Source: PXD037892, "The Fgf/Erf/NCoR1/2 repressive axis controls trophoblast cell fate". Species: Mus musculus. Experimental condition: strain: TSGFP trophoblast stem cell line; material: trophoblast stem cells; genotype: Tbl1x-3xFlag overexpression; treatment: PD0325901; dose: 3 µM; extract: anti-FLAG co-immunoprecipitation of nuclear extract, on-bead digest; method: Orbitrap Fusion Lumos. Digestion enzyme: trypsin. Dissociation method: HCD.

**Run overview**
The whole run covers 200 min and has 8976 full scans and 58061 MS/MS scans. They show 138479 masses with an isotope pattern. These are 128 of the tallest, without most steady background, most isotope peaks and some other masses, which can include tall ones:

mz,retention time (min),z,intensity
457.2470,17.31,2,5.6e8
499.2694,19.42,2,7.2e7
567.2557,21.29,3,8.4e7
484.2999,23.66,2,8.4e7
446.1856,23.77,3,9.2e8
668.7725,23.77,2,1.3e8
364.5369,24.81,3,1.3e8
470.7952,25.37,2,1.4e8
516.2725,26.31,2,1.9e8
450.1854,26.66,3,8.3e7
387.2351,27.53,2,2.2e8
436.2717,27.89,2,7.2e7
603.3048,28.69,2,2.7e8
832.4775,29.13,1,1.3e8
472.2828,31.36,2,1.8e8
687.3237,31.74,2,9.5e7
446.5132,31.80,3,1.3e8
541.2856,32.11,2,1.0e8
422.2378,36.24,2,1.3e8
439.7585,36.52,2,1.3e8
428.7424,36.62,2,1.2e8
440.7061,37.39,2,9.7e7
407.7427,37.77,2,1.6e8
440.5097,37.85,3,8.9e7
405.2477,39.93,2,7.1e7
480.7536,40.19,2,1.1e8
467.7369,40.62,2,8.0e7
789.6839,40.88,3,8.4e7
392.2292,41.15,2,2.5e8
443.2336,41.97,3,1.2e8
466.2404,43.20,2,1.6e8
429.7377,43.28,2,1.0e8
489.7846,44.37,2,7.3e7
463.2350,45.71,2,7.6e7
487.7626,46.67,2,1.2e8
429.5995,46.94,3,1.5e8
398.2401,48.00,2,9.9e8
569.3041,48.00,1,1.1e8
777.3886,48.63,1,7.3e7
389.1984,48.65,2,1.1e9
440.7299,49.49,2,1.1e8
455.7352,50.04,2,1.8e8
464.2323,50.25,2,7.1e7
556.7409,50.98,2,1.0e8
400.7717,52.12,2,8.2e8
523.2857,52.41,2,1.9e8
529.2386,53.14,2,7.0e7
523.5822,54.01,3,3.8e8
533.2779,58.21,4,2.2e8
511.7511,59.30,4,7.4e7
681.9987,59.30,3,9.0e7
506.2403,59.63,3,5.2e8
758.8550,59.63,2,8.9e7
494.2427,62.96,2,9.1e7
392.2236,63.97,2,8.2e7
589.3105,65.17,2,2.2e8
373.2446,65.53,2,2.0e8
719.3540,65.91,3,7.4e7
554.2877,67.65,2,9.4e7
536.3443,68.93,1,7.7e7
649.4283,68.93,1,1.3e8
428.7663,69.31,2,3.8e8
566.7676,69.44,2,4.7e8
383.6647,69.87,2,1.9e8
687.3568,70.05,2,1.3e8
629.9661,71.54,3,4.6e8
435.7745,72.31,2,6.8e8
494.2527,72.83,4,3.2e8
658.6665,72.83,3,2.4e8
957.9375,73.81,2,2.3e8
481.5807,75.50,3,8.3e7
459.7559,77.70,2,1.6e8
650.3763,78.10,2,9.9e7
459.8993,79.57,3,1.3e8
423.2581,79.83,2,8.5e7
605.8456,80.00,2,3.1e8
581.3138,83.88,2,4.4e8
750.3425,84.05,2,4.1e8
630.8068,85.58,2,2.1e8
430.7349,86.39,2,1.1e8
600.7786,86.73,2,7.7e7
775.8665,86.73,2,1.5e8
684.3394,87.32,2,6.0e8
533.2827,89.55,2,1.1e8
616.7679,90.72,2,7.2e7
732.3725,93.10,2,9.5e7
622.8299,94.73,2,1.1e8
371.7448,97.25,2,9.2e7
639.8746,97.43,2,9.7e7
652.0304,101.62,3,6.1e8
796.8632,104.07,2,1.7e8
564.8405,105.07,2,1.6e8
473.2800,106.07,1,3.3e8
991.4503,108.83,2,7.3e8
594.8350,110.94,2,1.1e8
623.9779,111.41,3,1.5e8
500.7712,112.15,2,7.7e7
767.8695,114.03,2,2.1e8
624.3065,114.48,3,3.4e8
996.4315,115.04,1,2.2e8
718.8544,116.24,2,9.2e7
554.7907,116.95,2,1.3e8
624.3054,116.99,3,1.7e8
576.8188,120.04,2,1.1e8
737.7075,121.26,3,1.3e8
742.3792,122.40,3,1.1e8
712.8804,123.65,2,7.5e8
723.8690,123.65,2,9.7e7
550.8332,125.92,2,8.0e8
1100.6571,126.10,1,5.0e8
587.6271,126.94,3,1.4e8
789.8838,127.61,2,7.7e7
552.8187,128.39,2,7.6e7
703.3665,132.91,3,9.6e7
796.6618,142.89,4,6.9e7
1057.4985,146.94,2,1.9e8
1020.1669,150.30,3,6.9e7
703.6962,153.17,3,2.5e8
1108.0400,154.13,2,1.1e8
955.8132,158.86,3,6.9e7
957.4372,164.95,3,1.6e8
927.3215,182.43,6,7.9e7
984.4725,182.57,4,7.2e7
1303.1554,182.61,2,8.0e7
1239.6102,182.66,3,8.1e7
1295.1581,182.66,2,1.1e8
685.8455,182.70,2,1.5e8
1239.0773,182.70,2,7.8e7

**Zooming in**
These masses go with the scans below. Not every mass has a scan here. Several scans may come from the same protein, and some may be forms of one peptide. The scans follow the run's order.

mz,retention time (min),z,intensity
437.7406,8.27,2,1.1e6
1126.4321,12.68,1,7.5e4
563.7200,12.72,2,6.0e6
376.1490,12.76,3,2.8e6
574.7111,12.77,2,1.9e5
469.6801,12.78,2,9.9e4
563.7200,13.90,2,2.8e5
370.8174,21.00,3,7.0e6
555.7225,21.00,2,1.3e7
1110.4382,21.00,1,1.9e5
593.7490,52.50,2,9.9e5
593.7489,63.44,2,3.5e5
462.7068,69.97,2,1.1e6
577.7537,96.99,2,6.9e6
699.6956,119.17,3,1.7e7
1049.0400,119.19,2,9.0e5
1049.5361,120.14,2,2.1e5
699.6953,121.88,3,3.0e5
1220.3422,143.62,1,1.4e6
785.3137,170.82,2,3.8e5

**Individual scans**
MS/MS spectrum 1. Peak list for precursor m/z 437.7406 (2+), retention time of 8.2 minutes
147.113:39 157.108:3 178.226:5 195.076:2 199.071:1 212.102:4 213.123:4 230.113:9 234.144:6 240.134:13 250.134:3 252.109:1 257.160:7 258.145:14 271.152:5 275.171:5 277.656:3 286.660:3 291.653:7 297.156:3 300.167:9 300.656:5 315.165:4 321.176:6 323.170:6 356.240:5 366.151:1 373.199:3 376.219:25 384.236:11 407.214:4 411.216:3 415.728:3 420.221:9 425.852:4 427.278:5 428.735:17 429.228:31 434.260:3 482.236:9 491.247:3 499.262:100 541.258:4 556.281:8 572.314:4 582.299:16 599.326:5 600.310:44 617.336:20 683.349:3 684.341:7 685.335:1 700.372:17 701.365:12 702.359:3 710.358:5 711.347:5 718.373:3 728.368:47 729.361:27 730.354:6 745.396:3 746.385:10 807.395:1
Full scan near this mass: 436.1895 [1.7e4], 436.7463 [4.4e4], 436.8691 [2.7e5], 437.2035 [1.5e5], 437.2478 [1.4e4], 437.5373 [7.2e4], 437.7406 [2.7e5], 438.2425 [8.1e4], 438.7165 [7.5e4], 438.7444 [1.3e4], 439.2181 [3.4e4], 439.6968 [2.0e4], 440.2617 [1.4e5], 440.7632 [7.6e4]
Peak labels:
| m/z | ion |
|---|---|
| 147.113 | y1 |
| 275.171 | y2 |
| 376.219 | y3 |
| 491.247 | y4 |
| 718.373 | y6 |
| 271.152 | b2 |
| 384.236 | b3 |
| 499.262 | b4 |
| 250.134 | b4^2 |
| 600.310 | b5 |
| 300.656 | b5^2 |
| 728.368 | b6 |
| 257.160 | y2-18 |
| 258.145 | y2-17 |
| 482.236 | b4-17 |
| 582.299 | b5-18 |
| 291.653 | b5-18^2 |
| 710.358 | b6-18 |
| 711.347 | b6-17 |
| 356.240 | a3 |
| 572.314 | a5 |
| 700.372 | a6 |
| 428.735 | prec-18^2 |
| 429.228 | prec-17^2 |
| 212.102 | internal TQ-18 |
| 230.113 | internal TQ |
Top candidate: RNIDTQK
Assignment confidence: almost certain, 99%
Other possibilities: none close

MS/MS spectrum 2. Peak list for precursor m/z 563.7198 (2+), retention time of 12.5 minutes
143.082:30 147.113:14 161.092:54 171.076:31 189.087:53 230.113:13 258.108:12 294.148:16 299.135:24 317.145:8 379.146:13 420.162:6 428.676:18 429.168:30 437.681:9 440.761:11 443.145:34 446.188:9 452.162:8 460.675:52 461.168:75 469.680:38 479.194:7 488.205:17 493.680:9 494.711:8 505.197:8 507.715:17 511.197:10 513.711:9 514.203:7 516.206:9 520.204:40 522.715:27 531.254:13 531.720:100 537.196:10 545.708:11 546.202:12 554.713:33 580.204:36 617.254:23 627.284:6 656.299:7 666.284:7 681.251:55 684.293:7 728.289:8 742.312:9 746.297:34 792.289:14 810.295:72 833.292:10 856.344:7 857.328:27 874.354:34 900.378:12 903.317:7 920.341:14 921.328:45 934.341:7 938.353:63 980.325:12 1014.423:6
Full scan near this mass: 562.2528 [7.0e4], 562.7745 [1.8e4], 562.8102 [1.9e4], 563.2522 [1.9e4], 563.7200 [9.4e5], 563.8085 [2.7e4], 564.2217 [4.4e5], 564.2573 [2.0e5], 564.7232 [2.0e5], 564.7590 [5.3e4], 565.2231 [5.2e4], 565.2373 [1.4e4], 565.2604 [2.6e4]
Peak labels:
| m/z | ion |
|---|---|
| 147.113 | y1 |
| 294.148 | y2 |
| 443.145 | y3 |
| 580.204 | y4 |
| 681.251 | y5 |
| 810.295 | y6 |
| 938.353 | y7 |
| 469.680 | y7^2 |
| 520.204 | y8^2 |
| 189.087 | b2 |
| 317.145 | b3 |
| 446.188 | b4 |
| 684.293 | b6 |
| 833.292 | b7 |
| 980.325 | b8 |
| 379.146 | y3-64 |
| 516.206 | y4-64 |
| 617.254 | y5-64 |
| 746.297 | y6-64 |
| 792.289 | y6-18 |
| 874.354 | y7-64 |
| 920.341 | y7-18 |
| 921.328 | y7-17 |
| 437.681 | y7-64^2 |
| 460.675 | y7-18^2 |
| 461.168 | y7-17^2 |
| 488.205 | y8-64^2 |
| 511.197 | y8-18^2 |
| 171.076 | b2-18 |
| 299.135 | b3-18 |
| 666.284 | b6-18 |
| 161.092 | a2 |
| 656.299 | a6 |
| 531.720 | prec-64^2 |
| 554.713 | prec-18^2 |
| 230.113 | internal TQ |
| 258.108 | internal QE |
Top candidate: STQETHC[Methylthio]M[Oxidation]K
Assignment confidence: almost certain, 99%
Other possibilities: none close

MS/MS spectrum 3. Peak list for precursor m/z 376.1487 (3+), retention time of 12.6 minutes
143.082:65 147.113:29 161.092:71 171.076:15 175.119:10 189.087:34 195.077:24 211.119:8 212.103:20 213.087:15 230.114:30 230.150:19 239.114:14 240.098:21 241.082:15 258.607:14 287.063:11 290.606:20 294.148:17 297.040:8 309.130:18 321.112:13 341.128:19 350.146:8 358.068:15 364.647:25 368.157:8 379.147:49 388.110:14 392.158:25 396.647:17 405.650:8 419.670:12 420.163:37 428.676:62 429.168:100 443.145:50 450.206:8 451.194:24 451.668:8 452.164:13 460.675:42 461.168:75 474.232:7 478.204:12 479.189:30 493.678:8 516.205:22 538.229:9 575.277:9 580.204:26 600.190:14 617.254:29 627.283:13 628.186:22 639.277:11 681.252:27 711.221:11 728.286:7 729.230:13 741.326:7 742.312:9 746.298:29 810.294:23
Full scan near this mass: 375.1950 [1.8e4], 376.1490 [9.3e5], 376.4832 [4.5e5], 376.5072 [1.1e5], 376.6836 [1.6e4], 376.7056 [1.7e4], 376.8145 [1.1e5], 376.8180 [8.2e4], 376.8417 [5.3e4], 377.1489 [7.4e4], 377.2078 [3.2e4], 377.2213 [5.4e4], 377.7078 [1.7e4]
Same neutral mass as scan 2, at another charge and at about the same time. Recurring here: that scan's b2, y1, y2, y3, y4, y5 and y6.
Peak labels:
| m/z | ion |
|---|---|
| 147.113 | y1 |
| 294.148 | y2 |
| 443.145 | y3 |
| 580.204 | y4 |
| 290.606 | y4^2 |
| 681.252 | y5 |
| 341.128 | y5^2 |
| 810.294 | y6 |
| 405.650 | y6^2 |
| 189.087 | b2 |
| 230.150 | y2-64 |
| 379.147 | y3-64 |
| 516.205 | y4-64 |
| 258.607 | y4-64^2 |
| 617.254 | y5-64 |
| 309.130 | y5-64^2 |
| 746.298 | y6-64 |
| 396.647 | y6-18^2 |
| 460.675 | y7-18^2 |
| 461.168 | y7-17^2 |
| 171.076 | b2-18 |
| 161.092 | a2 |
| 350.146 | internal ETH-18 |
| 368.157 | internal ETH |
| 388.110 | internal THC[Methylthio] |
Top candidate: STQETHC[Methylthio]M[Oxidation]K
Assignment confidence: almost certain, 99%
Other possibilities: none close

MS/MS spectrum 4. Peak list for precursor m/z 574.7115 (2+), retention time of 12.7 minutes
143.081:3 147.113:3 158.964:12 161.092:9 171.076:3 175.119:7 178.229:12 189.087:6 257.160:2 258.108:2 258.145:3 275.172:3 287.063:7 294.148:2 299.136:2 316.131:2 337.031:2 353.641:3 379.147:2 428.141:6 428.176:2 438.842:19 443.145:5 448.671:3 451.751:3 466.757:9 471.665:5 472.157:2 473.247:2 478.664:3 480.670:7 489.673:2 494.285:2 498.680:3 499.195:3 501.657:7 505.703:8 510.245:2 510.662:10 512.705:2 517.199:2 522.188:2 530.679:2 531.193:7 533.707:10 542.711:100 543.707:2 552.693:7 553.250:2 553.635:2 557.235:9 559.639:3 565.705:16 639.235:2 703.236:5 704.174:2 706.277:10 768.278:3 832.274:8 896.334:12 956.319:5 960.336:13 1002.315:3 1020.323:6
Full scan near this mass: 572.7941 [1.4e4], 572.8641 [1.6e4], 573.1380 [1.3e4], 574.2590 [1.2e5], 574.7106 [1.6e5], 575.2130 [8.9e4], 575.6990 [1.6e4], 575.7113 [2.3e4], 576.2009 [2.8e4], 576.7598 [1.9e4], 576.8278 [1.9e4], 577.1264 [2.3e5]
Against scan 2, the neutral mass is about 21.98 Da heavier. Shared peaks include that scan's b2, y1, y2 and y3. Moved by the same mass, divided by the ion's charge: that scan's b6 to 706.277, b8 to 1002.315, y6 to 832.274, y7 to 960.336, y7^2 to 480.670.
Peak labels:
| m/z | ion |
|---|---|
| 147.113 | y1 |
| 294.148 | y2 |
| 443.145 | y3 |
| 832.274 | y6 |
| 960.336 | y7 |
| 480.670 | y7^2 |
| 531.193 | y8^2 |
| 189.087 | b2 |
| 706.277 | b6 |
| 353.641 | b6^2 |
| 428.141 | b7^2 |
| 1002.315 | b8 |
| 501.657 | b8^2 |
| 379.147 | y3-64 |
| 768.278 | y6-64 |
| 896.334 | y7-64 |
| 448.671 | y7-64^2 |
| 471.665 | y7-18^2 |
| 472.157 | y7-17^2 |
| 499.195 | y8-64^2 |
| 522.188 | y8-18^2 |
| 171.076 | b2-18 |
| 299.136 | b3-18 |
| 161.092 | a2 |
| 542.711 | prec-64^2 |
| 565.705 | prec-18^2 |
Top candidate: STQETHC[Methylthio]M[Oxidation]K with a sodium ion in place of a proton (+21.982 Da); the site is not settled
Assignment confidence: highly likely, 90%
Other possibilities: none close

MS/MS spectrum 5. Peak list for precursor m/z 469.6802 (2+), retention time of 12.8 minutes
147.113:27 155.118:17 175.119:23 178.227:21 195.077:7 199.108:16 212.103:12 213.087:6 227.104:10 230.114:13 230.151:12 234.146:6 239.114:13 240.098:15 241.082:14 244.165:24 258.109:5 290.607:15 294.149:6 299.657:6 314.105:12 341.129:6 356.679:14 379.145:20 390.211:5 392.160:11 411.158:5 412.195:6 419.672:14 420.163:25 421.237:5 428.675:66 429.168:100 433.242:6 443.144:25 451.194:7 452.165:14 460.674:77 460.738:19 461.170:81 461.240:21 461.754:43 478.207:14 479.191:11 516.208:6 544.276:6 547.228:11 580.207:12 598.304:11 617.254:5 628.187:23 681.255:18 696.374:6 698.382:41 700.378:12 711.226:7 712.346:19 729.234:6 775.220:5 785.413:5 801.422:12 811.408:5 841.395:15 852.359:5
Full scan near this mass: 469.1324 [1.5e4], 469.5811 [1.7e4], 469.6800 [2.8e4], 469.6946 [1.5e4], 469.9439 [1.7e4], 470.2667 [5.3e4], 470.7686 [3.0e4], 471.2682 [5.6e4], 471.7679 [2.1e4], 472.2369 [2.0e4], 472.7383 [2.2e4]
Relative to scan 3, this peptide measures about 188.08 Da lighter. The two peak together, so the shorter may have broken off the longer in the ion source. Shared peaks include that scan's y1, y2, y3, y4, y4^2, y5 and y5^2.
Peak labels:
| m/z | ion |
|---|---|
| 147.113 | y1 |
| 294.149 | y2 |
| 443.144 | y3 |
| 580.207 | y4 |
| 290.607 | y4^2 |
| 681.255 | y5 |
| 341.129 | y5^2 |
| 258.109 | b2 |
| 230.151 | y2-64 |
| 379.145 | y3-64 |
| 516.208 | y4-64 |
| 617.254 | y5-64 |
| 240.098 | b2-18 |
| 241.082 | b2-17 |
| 478.207 | b4-18 |
| 479.191 | b4-17 |
| 628.187 | b5-17 |
| 314.105 | b5-18^2 |
| 775.220 | b6-17 |
| 230.114 | a2 |
| 460.674 | prec-18^2 |
| 461.170 | prec-17^2 |
Top candidate: QETHC[Methylthio]M[Oxidation]K
Assignment confidence: almost certain, 99%
Other possibilities: none close

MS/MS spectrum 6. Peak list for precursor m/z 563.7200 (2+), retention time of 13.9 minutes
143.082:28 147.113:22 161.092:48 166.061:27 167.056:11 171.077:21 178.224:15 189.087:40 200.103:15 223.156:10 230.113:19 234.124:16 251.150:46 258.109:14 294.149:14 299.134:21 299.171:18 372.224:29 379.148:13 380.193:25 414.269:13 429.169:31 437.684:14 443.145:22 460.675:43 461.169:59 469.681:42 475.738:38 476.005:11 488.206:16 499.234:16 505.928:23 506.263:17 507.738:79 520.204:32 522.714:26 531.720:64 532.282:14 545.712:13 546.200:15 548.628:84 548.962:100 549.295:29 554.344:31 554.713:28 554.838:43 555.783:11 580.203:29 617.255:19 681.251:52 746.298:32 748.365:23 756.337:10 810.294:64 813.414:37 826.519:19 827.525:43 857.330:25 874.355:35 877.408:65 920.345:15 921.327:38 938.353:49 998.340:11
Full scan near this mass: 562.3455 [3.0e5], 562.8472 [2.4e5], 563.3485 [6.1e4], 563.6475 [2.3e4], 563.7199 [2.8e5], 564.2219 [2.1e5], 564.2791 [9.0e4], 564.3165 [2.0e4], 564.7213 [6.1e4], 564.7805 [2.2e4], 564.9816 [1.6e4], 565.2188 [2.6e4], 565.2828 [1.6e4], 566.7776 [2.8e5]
Same precursor as scan 2. The peaks in common include scan 2's y2, y3, y4, y5, y6, y7, y7^2 and y8^2.
Peak labels:
| m/z | ion |
|---|---|
| 147.113 | y1 |
| 294.149 | y2 |
| 443.145 | y3 |
| 580.203 | y4 |
| 681.251 | y5 |
| 810.294 | y6 |
| 938.353 | y7 |
| 469.681 | y7^2 |
| 520.204 | y8^2 |
| 189.087 | b2 |
| 379.148 | y3-64 |
| 617.255 | y5-64 |
| 746.298 | y6-64 |
| 874.355 | y7-64 |
| 920.345 | y7-18 |
| 921.327 | y7-17 |
| 437.684 | y7-64^2 |
| 460.675 | y7-18^2 |
| 461.169 | y7-17^2 |
| 488.206 | y8-64^2 |
| 171.077 | b2-18 |
| 299.134 | b3-18 |
| 161.092 | a2 |
| 531.720 | prec-64^2 |
| 554.713 | prec-18^2 |
Top candidate: STQETHC[Methylthio]M[Oxidation]K
Assignment confidence: almost certain, 99%
Other possibilities: none close
Looks chimeric with: IHEATGM[Oxidation]PAGK (2+), giving b2 251.150, y4 372.224, b3 380.193, y8 748.365, b7 756.337, y9 877.408

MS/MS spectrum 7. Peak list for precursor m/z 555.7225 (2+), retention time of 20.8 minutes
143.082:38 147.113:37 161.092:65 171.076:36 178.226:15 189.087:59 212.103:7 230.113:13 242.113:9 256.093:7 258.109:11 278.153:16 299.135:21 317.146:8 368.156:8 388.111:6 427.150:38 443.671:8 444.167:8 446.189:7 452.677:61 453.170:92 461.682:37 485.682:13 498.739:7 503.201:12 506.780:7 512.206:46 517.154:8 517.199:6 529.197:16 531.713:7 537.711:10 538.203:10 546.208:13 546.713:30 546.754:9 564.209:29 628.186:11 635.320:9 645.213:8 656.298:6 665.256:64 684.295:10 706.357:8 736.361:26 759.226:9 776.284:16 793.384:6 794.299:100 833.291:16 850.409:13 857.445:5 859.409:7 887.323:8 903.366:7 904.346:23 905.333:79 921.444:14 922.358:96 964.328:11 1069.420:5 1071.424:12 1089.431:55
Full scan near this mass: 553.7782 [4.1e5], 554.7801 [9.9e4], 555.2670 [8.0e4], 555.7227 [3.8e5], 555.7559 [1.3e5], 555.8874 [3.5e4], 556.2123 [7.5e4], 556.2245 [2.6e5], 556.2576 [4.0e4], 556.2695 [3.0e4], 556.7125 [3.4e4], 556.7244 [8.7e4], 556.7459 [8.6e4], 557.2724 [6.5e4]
Relative to scan 3, this peptide measures about 15.99 Da lighter. The peaks in common include that scan's b2 and y1. Moved by the same mass: scan 3's y2 to 278.153, y3 to 427.150, y4 to 564.209, y5 to 665.256, y6 to 794.299.
Peak labels:
| m/z | ion |
|---|---|
| 147.113 | y1 |
| 278.153 | y2 |
| 427.150 | y3 |
| 564.209 | y4 |
| 665.256 | y5 |
| 794.299 | y6 |
| 922.358 | y7 |
| 461.682 | y7^2 |
| 512.206 | y8^2 |
| 189.087 | b2 |
| 317.146 | b3 |
| 446.189 | b4 |
| 684.295 | b6 |
| 833.291 | b7 |
| 964.328 | b8 |
| 776.284 | y6-18 |
| 904.346 | y7-18 |
| 905.333 | y7-17 |
| 452.677 | y7-18^2 |
| 453.170 | y7-17^2 |
| 503.201 | y8-18^2 |
| 171.076 | b2-18 |
| 299.135 | b3-18 |
| 161.092 | a2 |
| 656.298 | a6 |
| 546.713 | prec-18^2 |
| 212.103 | internal TQ-18 |
| 230.113 | internal TQ |
| 258.109 | internal QE |
| 368.156 | internal ETH |
| 388.111 | internal THC[Methylthio] |
| 517.154 | internal ETHC[Methylthio] |
Top candidate: STQETHC[Methylthio]MK
Assignment confidence: almost certain, 99%
Other possibilities: none close

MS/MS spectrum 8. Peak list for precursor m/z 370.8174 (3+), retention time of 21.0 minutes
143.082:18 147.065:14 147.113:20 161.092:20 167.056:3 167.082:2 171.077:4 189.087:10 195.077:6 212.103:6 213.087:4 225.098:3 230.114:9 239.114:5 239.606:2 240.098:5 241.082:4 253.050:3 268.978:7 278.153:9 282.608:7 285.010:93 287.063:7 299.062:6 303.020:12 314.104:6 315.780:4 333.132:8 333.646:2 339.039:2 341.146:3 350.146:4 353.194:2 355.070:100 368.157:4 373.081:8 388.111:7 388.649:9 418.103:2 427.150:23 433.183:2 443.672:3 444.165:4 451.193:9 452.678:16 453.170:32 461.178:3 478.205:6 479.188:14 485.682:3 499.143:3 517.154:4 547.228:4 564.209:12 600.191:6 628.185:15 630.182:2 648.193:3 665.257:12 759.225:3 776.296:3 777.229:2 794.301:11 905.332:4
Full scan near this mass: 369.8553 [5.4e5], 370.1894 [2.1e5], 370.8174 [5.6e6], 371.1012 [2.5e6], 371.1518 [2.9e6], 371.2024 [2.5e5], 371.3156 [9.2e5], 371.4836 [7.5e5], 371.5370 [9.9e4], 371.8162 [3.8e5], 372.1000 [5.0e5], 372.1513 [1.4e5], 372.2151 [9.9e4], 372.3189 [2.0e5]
The same neutral mass as scan 7, at another charge and at about the same time. Shared peaks include that scan's b2, y1, y2, y3, y4, y5 and y6.
Peak labels:
| m/z | ion |
|---|---|
| 147.113 | y1 |
| 278.153 | y2 |
| 427.150 | y3 |
| 564.209 | y4 |
| 282.608 | y4^2 |
| 665.257 | y5 |
| 333.132 | y5^2 |
| 794.301 | y6 |
| 189.087 | b2 |
| 776.296 | y6-18 |
| 388.649 | y6-18^2 |
| 905.332 | y7-17 |
| 452.678 | y7-18^2 |
| 453.170 | y7-17^2 |
| 171.077 | b2-18 |
| 333.646 | b6-18^2 |
| 161.092 | a2 |
| 350.146 | internal ETH-18 |
| 368.157 | internal ETH |
| 388.111 | internal THC[Methylthio] |
| 418.103 | internal HC[Methylthio]M |
| 517.154 | internal ETHC[Methylthio] |
Top candidate: STQETHC[Methylthio]MK
Assignment confidence: almost certain, 99%
Other possibilities: none close

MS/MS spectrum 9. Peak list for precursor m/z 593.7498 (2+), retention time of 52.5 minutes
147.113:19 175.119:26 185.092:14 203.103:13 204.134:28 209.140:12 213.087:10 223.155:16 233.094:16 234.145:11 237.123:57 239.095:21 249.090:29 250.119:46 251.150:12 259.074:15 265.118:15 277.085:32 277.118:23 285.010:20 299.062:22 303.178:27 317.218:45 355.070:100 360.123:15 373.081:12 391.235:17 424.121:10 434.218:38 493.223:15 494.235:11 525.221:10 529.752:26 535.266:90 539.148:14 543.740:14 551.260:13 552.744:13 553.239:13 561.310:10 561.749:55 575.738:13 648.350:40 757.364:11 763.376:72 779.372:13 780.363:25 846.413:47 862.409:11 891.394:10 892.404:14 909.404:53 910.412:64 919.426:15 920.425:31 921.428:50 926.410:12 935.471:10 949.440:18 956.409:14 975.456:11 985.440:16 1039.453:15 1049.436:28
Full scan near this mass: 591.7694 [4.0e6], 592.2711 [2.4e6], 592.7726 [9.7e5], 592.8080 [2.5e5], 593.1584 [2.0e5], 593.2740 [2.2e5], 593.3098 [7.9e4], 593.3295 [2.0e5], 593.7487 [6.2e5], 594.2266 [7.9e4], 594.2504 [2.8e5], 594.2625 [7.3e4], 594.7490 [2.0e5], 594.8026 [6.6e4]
Peak labels:
| m/z | ion |
|---|---|
| 175.119 | y1 |
| 303.178 | y2 |
| 434.218 | y3 |
| 535.266 | y4 |
| 648.350 | y5 |
| 763.376 | y6 |
| 910.412 | y7 |
| 1039.453 | y8 |
| 277.085 | b2 |
| 424.121 | b3 |
| 539.148 | b4 |
| 846.413 | y7-64 |
| 892.404 | y7-18 |
| 975.456 | y8-64 |
| 213.087 | b2-64 |
| 259.074 | b2-18 |
| 360.123 | b3-64 |
| 249.090 | a2 |
| 561.749 | prec-64^2 |
Top candidate: M[Oxidation]EM[Oxidation]DLTMQR
Assignment confidence: almost certain, 99%
Other possibilities: none close

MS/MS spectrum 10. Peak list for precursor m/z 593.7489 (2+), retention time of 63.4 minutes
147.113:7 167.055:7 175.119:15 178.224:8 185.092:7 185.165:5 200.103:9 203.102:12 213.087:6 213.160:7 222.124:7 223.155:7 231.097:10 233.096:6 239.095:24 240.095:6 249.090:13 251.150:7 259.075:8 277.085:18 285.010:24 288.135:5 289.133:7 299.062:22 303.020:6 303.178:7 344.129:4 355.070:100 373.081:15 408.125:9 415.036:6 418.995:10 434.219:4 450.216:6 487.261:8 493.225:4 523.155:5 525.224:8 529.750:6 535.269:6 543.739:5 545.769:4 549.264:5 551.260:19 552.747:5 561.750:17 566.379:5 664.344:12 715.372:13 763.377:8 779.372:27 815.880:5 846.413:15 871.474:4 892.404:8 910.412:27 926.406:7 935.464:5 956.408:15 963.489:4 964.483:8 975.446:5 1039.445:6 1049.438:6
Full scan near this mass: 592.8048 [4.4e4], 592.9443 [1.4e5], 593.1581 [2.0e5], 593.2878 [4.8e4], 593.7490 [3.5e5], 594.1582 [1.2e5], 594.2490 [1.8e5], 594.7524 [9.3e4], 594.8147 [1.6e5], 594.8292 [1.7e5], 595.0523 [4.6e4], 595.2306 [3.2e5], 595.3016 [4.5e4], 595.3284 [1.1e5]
The same precursor as scan 9, but 11 min later. A modification may sit on another residue here, which would move the fragments between the two sites. The peaks in common include scan 9's b2, y1, y2, y7 and y8.
Peak labels:
| m/z | ion |
|---|---|
| 175.119 | y1 |
| 303.178 | y2 |
| 450.216 | y3 |
| 551.260 | y4 |
| 664.344 | y5 |
| 779.372 | y6 |
| 910.412 | y7 |
| 1039.445 | y8 |
| 277.085 | b2 |
| 408.125 | b3 |
| 523.155 | b4 |
| 487.261 | y4-64 |
| 715.372 | y6-64 |
| 846.413 | y7-64 |
| 892.404 | y7-18 |
| 213.087 | b2-64 |
| 259.075 | b2-18 |
| 344.129 | b3-64 |
| 249.090 | a2 |
| 561.750 | prec-64^2 |
Top candidate: M[Oxidation]EMDLTM[Oxidation]QR
Assignment confidence: almost certain, 99%
Other possibilities: none close

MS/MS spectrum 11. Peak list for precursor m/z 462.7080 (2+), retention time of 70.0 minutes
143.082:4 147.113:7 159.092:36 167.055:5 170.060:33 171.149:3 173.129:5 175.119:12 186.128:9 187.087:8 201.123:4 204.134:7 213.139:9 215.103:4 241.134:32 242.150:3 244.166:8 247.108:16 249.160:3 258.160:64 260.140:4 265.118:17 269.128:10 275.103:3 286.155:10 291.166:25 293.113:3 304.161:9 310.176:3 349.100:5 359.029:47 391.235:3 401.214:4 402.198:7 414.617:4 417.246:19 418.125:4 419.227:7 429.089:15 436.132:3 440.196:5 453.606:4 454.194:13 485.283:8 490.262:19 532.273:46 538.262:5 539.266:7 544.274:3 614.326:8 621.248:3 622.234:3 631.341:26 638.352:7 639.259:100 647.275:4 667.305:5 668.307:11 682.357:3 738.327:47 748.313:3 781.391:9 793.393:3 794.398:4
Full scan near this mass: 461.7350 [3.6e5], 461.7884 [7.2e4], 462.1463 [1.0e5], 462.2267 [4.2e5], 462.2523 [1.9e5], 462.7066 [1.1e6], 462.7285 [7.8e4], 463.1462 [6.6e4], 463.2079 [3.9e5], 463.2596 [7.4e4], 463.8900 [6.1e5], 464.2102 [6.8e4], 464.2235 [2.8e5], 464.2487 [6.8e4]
Peak labels:
| m/z | ion |
|---|---|
| 147.113 | y1 |
| 204.134 | y2 |
| 291.166 | y3 |
| 419.227 | y4 |
| 490.262 | y5 |
| 639.259 | y6 |
| 738.327 | y7 |
| 286.155 | b2 |
| 401.214 | y4-18 |
| 402.198 | y4-17 |
| 621.248 | y6-18 |
| 622.234 | y6-17 |
| 258.160 | a2 |
| 454.194 | prec-17^2 |
| 349.100 | internal C[Methylthio]AQ |
| 436.132 | internal C[Methylthio]AQS |
| 159.092 | immonium W |
Top candidate: WVC[Methylthio]AQSGK
Assignment confidence: almost certain, 99%
Other possibilities: none close

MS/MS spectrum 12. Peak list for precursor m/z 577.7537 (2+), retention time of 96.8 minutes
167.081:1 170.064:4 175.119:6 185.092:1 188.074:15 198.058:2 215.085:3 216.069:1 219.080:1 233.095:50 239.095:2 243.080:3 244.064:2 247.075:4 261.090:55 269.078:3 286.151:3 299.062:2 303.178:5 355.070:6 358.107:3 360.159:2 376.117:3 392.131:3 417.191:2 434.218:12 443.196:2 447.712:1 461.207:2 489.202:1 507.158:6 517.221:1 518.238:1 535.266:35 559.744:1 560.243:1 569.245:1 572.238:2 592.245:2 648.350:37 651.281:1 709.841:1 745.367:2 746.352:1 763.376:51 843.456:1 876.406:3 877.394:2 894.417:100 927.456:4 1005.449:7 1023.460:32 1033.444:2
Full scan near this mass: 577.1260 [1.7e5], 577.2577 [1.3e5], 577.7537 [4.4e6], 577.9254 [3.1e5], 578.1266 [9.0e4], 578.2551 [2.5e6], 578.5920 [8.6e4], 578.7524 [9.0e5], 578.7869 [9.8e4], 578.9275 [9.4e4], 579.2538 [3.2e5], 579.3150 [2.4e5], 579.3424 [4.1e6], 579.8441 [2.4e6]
Compared with scan 9, the neutral mass is about 31.99 Da lighter. Shared peaks include scan 9's y1, y2, y3, y4, y5 and y6. Shifted by that mass: that scan's b3 to 392.131, b4 to 507.158.
Peak labels:
| m/z | ion |
|---|---|
| 175.119 | y1 |
| 303.178 | y2 |
| 434.218 | y3 |
| 535.266 | y4 |
| 648.350 | y5 |
| 763.376 | y6 |
| 894.417 | y7 |
| 447.712 | y7^2 |
| 1023.460 | y8 |
| 261.090 | b2 |
| 392.131 | b3 |
| 507.158 | b4 |
| 286.151 | y2-17 |
| 417.191 | y3-17 |
| 518.238 | y4-17 |
| 745.367 | y6-18 |
| 746.352 | y6-17 |
| 876.406 | y7-18 |
| 877.394 | y7-17 |
| 1005.449 | y8-18 |
| 243.080 | b2-18 |
| 233.095 | a2 |
| 569.245 | prec-17^2 |
| 219.080 | internal MD-28 |
| 247.075 | internal MD |
| 358.107 | internal EMD-18 |
| 360.159 | internal MDL |
| 376.117 | internal EMD |
| 461.207 | internal MDLT |
| 489.202 | internal EMDL |
Top candidate: MEMDLTMQR
Assignment confidence: almost certain, 99%
Other possibilities: none close

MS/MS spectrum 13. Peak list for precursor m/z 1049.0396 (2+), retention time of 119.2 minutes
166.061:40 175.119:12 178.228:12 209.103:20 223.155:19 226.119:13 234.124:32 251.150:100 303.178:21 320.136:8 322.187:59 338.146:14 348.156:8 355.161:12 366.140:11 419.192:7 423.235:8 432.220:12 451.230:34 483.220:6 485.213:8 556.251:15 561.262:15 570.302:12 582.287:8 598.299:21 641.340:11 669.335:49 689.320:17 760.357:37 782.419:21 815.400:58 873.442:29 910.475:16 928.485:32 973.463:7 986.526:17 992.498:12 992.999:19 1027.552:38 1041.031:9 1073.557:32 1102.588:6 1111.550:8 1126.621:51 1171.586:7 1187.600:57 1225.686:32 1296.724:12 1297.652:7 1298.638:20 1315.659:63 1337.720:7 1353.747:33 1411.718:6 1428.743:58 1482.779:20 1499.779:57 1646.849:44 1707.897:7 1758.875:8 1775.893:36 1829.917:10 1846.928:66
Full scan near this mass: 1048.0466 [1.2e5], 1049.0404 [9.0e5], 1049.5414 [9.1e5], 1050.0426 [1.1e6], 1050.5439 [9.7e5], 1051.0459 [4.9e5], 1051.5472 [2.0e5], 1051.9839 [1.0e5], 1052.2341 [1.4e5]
Peak labels:
| m/z | ion |
|---|---|
| 175.119 | y1 |
| 303.178 | y2 |
| 432.220 | y3 |
| 561.262 | y4 |
| 689.320 | y5 |
| 760.357 | y6 |
| 873.442 | y7 |
| 986.526 | y8 |
| 1073.557 | y9 |
| 1187.600 | y10 |
| 1315.659 | y11 |
| 1428.743 | y12 |
| 1499.779 | y13 |
| 1646.849 | y14 |
| 1775.893 | y15 |
| 1846.928 | y16 |
| 992.498 | y17^2 |
| 251.150 | b2 |
| 322.187 | b3 |
| 451.230 | b4 |
| 598.299 | b5 |
| 669.335 | b6 |
| 782.419 | b7 |
| 910.475 | b8 |
| 1111.550 | b10 |
| 1337.720 | b12 |
| 1297.652 | y11-18 |
| 1298.638 | y11-17 |
| 1411.718 | y12-17 |
| 1758.875 | y15-17 |
| 1829.917 | y16-17 |
| 223.155 | a2 |
| 423.235 | a4 |
| 570.302 | a5 |
| 641.340 | a6 |
| 209.103 | internal HA |
| 320.136 | internal HAE-18 |
| 338.146 | internal HAE |
| 348.156 | internal AEF |
| 419.192 | internal AEFA |
| 485.213 | internal HAEF |
| 992.999 | y17^2 isotope |
Top candidate: IHAEFALQNSLLAQEEQR
Assignment confidence: almost certain, 99%
Other possibilities: none close

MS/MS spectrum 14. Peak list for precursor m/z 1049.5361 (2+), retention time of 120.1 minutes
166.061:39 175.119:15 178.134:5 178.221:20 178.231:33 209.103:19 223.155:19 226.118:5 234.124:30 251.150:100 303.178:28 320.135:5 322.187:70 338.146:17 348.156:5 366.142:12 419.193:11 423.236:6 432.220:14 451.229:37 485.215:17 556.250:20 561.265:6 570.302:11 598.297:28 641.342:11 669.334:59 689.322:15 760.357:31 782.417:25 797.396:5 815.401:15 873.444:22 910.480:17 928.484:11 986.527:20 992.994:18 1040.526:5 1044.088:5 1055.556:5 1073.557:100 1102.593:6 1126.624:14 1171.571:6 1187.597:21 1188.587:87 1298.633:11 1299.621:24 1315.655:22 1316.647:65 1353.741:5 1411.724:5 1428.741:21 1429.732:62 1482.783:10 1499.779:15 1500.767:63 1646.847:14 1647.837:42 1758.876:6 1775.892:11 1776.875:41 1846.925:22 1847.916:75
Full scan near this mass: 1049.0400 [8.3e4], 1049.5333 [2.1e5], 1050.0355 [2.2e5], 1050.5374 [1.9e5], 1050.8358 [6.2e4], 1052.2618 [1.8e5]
Compared with scan 13, this peptide measures about 0.99 Da heavier. Shared peaks include scan 13's y2, y3, y4, y5, y6, y7, y8 and y9. Shifted by that mass: that scan's y10 to 1188.587, y11 to 1316.647, y12 to 1429.732, y13 to 1500.767, y14 to 1647.837.
Peak labels:
| m/z | ion |
|---|---|
| 175.119 | y1 |
| 303.178 | y2 |
| 432.220 | y3 |
| 561.265 | y4 |
| 689.322 | y5 |
| 760.357 | y6 |
| 873.444 | y7 |
| 986.527 | y8 |
| 1073.557 | y9 |
| 1188.587 | y10 |
| 1316.647 | y11 |
| 1429.732 | y12 |
| 1500.767 | y13 |
| 1647.837 | y14 |
| 1776.875 | y15 |
| 1847.916 | y16 |
| 992.994 | y17^2 |
| 251.150 | b2 |
| 322.187 | b3 |
| 451.229 | b4 |
| 598.297 | b5 |
| 669.334 | b6 |
| 782.417 | b7 |
| 910.480 | b8 |
| 1055.556 | y9-18 |
| 1171.571 | y10-17 |
| 1298.633 | y11-18 |
| 1299.621 | y11-17 |
| 1411.724 | y12-18 |
| 1758.876 | y15-18 |
| 223.155 | a2 |
| 423.236 | a4 |
| 570.302 | a5 |
| 641.342 | a6 |
| 1040.526 | prec-18^2 |
| 209.103 | internal HA |
| 320.135 | internal HAE-18 |
| 338.146 | internal HAE |
| 348.156 | internal AEF |
| 419.193 | internal AEFA |
| 485.215 | internal HAEF |
Top candidate: IHAEFALQN[Deamidated]SLLAQEEQR
Assignment confidence: almost certain, 99%
Other possibilities: none close

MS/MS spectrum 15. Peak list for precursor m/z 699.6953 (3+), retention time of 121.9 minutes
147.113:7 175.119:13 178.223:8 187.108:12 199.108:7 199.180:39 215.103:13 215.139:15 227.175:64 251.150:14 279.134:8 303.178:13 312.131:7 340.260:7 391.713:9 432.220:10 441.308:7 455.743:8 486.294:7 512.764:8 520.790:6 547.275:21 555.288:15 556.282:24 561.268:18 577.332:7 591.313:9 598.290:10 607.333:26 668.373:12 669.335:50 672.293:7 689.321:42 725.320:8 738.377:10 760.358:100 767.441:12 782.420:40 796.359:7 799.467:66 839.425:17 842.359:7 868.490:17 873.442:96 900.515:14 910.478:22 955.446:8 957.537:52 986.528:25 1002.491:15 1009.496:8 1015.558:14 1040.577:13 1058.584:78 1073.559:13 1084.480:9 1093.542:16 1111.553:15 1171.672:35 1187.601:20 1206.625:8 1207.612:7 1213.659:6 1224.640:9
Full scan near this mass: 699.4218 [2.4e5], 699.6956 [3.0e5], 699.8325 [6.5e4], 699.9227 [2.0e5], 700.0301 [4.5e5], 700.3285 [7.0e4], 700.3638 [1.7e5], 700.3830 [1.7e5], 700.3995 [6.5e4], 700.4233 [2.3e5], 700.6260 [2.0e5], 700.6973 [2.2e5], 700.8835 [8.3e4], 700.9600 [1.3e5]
Same neutral mass as scan 13, at another charge, but 3 min later. The peaks in common include that scan's y3, y4, y5, y6, y7, y8, y9 and y10.
Peak labels:
| m/z | ion |
|---|---|
| 175.119 | y1 |
| 303.178 | y2 |
| 432.220 | y3 |
| 561.268 | y4 |
| 689.321 | y5 |
| 760.358 | y6 |
| 873.442 | y7 |
| 986.528 | y8 |
| 1073.559 | y9 |
| 1187.601 | y10 |
| 251.150 | b2 |
| 669.335 | b6 |
| 782.420 | b7 |
| 391.713 | b7^2 |
| 910.478 | b8 |
| 455.743 | b8^2 |
| 512.764 | b9^2 |
| 1111.553 | b10 |
| 556.282 | b10^2 |
| 1224.640 | b11 |
| 672.293 | y5-17 |
| 1093.542 | b10-18 |
| 547.275 | b10-18^2 |
| 1206.625 | b11-18 |
| 1207.612 | b11-17 |
| 199.180 | internal LL-28 |
| 227.175 | internal LL |
Top candidate: IHAEFALQNSLLAQEEQR
Assignment confidence: almost certain, 99%
Other possibilities: none close
Looks chimeric with: SVPTFTVIPEGPR (2+), giving b2 187.108, y5 555.288, y6 668.373, y7 767.441, y8 868.490, y9 1015.558, y11 1213.659

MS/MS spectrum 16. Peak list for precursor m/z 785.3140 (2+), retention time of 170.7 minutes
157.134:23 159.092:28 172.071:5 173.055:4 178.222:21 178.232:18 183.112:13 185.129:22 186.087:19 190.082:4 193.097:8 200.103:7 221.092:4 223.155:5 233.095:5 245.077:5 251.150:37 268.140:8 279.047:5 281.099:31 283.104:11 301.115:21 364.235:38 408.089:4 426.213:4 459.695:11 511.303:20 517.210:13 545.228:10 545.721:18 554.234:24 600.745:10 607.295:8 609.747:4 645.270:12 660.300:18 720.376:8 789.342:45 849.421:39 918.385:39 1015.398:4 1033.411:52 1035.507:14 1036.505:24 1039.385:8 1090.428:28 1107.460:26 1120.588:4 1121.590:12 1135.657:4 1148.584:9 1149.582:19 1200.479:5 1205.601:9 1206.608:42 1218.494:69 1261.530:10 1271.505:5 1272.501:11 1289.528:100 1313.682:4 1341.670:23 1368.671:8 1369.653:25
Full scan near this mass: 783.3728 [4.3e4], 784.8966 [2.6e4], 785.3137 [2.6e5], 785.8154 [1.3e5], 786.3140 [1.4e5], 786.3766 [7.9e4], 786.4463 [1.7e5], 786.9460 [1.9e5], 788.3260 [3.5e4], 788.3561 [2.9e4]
Peak labels:
| m/z | ion |
|---|---|
| 281.099 | y2 |
| 251.150 | b2 |
| 364.235 | b3 |
| 511.303 | b4 |
| 660.300 | b5 |
| 789.342 | b6 |
| 918.385 | b7 |
| 459.695 | b7^2 |
| 1033.411 | b8 |
| 517.210 | b8^2 |
| 1090.428 | b9 |
| 545.721 | b9^2 |
| 1218.494 | b10 |
| 609.747 | b10^2 |
| 1289.528 | b11 |
| 645.270 | b11^2 |
| 1015.398 | b8-18 |
| 1200.479 | b10-18 |
| 600.745 | b10-18^2 |
| 1272.501 | b11-17 |
| 223.155 | a2 |
| 1261.530 | a11 |
| 157.134 | internal AL-28 |
| 173.055 | internal DG |
| 185.129 | internal AL |
| 186.087 | internal GQ |
| 200.103 | internal QA |
| 245.077 | internal ED |
| 279.047 | internal C[Methylthio]E |
| 301.115 | internal DGQ |
| 408.089 | internal C[Methylthio]EE |
Top candidate: LHLFC[Methylthio]EEDGQALC[Methylthio]
Assignment confidence: almost certain, 99%
Other possibilities: none close

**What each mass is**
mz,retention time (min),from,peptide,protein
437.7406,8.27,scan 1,RNIDTQK,Trim21
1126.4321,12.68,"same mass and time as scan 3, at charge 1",STQETHC[Methylthio]M[Oxidation]K,Trim21
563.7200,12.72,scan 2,STQETHC[Methylthio]M[Oxidation]K,Trim21
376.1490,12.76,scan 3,STQETHC[Methylthio]M[Oxidation]K,Trim21
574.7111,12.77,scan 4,"STQETHC[Methylthio]M[Oxidation]K and a sodium ion in place of a proton (+21.982 Da), position not fixed by the fragments",Trim21
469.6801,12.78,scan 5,QETHC[Methylthio]M[Oxidation]K,Trim21
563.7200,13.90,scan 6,STQETHC[Methylthio]M[Oxidation]K,Trim21
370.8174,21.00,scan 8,STQETHC[Methylthio]MK,Trim21
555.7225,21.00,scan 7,STQETHC[Methylthio]MK,Trim21
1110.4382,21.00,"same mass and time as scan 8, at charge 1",STQETHC[Methylthio]MK,Trim21
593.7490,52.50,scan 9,M[Oxidation]EM[Oxidation]DLTMQR,Trim21
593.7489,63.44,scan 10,M[Oxidation]EMDLTM[Oxidation]QR,Trim21
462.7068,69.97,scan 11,WVC[Methylthio]AQSGK,Trim21
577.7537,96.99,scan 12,MEMDLTMQR,Trim21
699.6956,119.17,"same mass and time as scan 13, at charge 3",IHAEFALQNSLLAQEEQR,Trim21
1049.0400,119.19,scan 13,IHAEFALQNSLLAQEEQR,Trim21
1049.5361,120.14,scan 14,IHAEFALQN[Deamidated]SLLAQEEQR,Trim21
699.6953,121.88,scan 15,IHAEFALQNSLLAQEEQR,Trim21
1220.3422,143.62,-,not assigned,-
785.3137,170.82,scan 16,LHLFC[Methylthio]EEDGQALC[Methylthio],Trim21

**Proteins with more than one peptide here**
- Scans 1, 2, 3, 4, 5, 6, 7, 8, 9, 10, 11, 12, 13, 14, 15 and 16: 7 peptides of E3 ubiquitin-protein ligase TRIM21 (Trim21, Q62191). These scans cover residues 90-98, 103-123, 160-168, 173-179 and 182-199 of its 470 residues.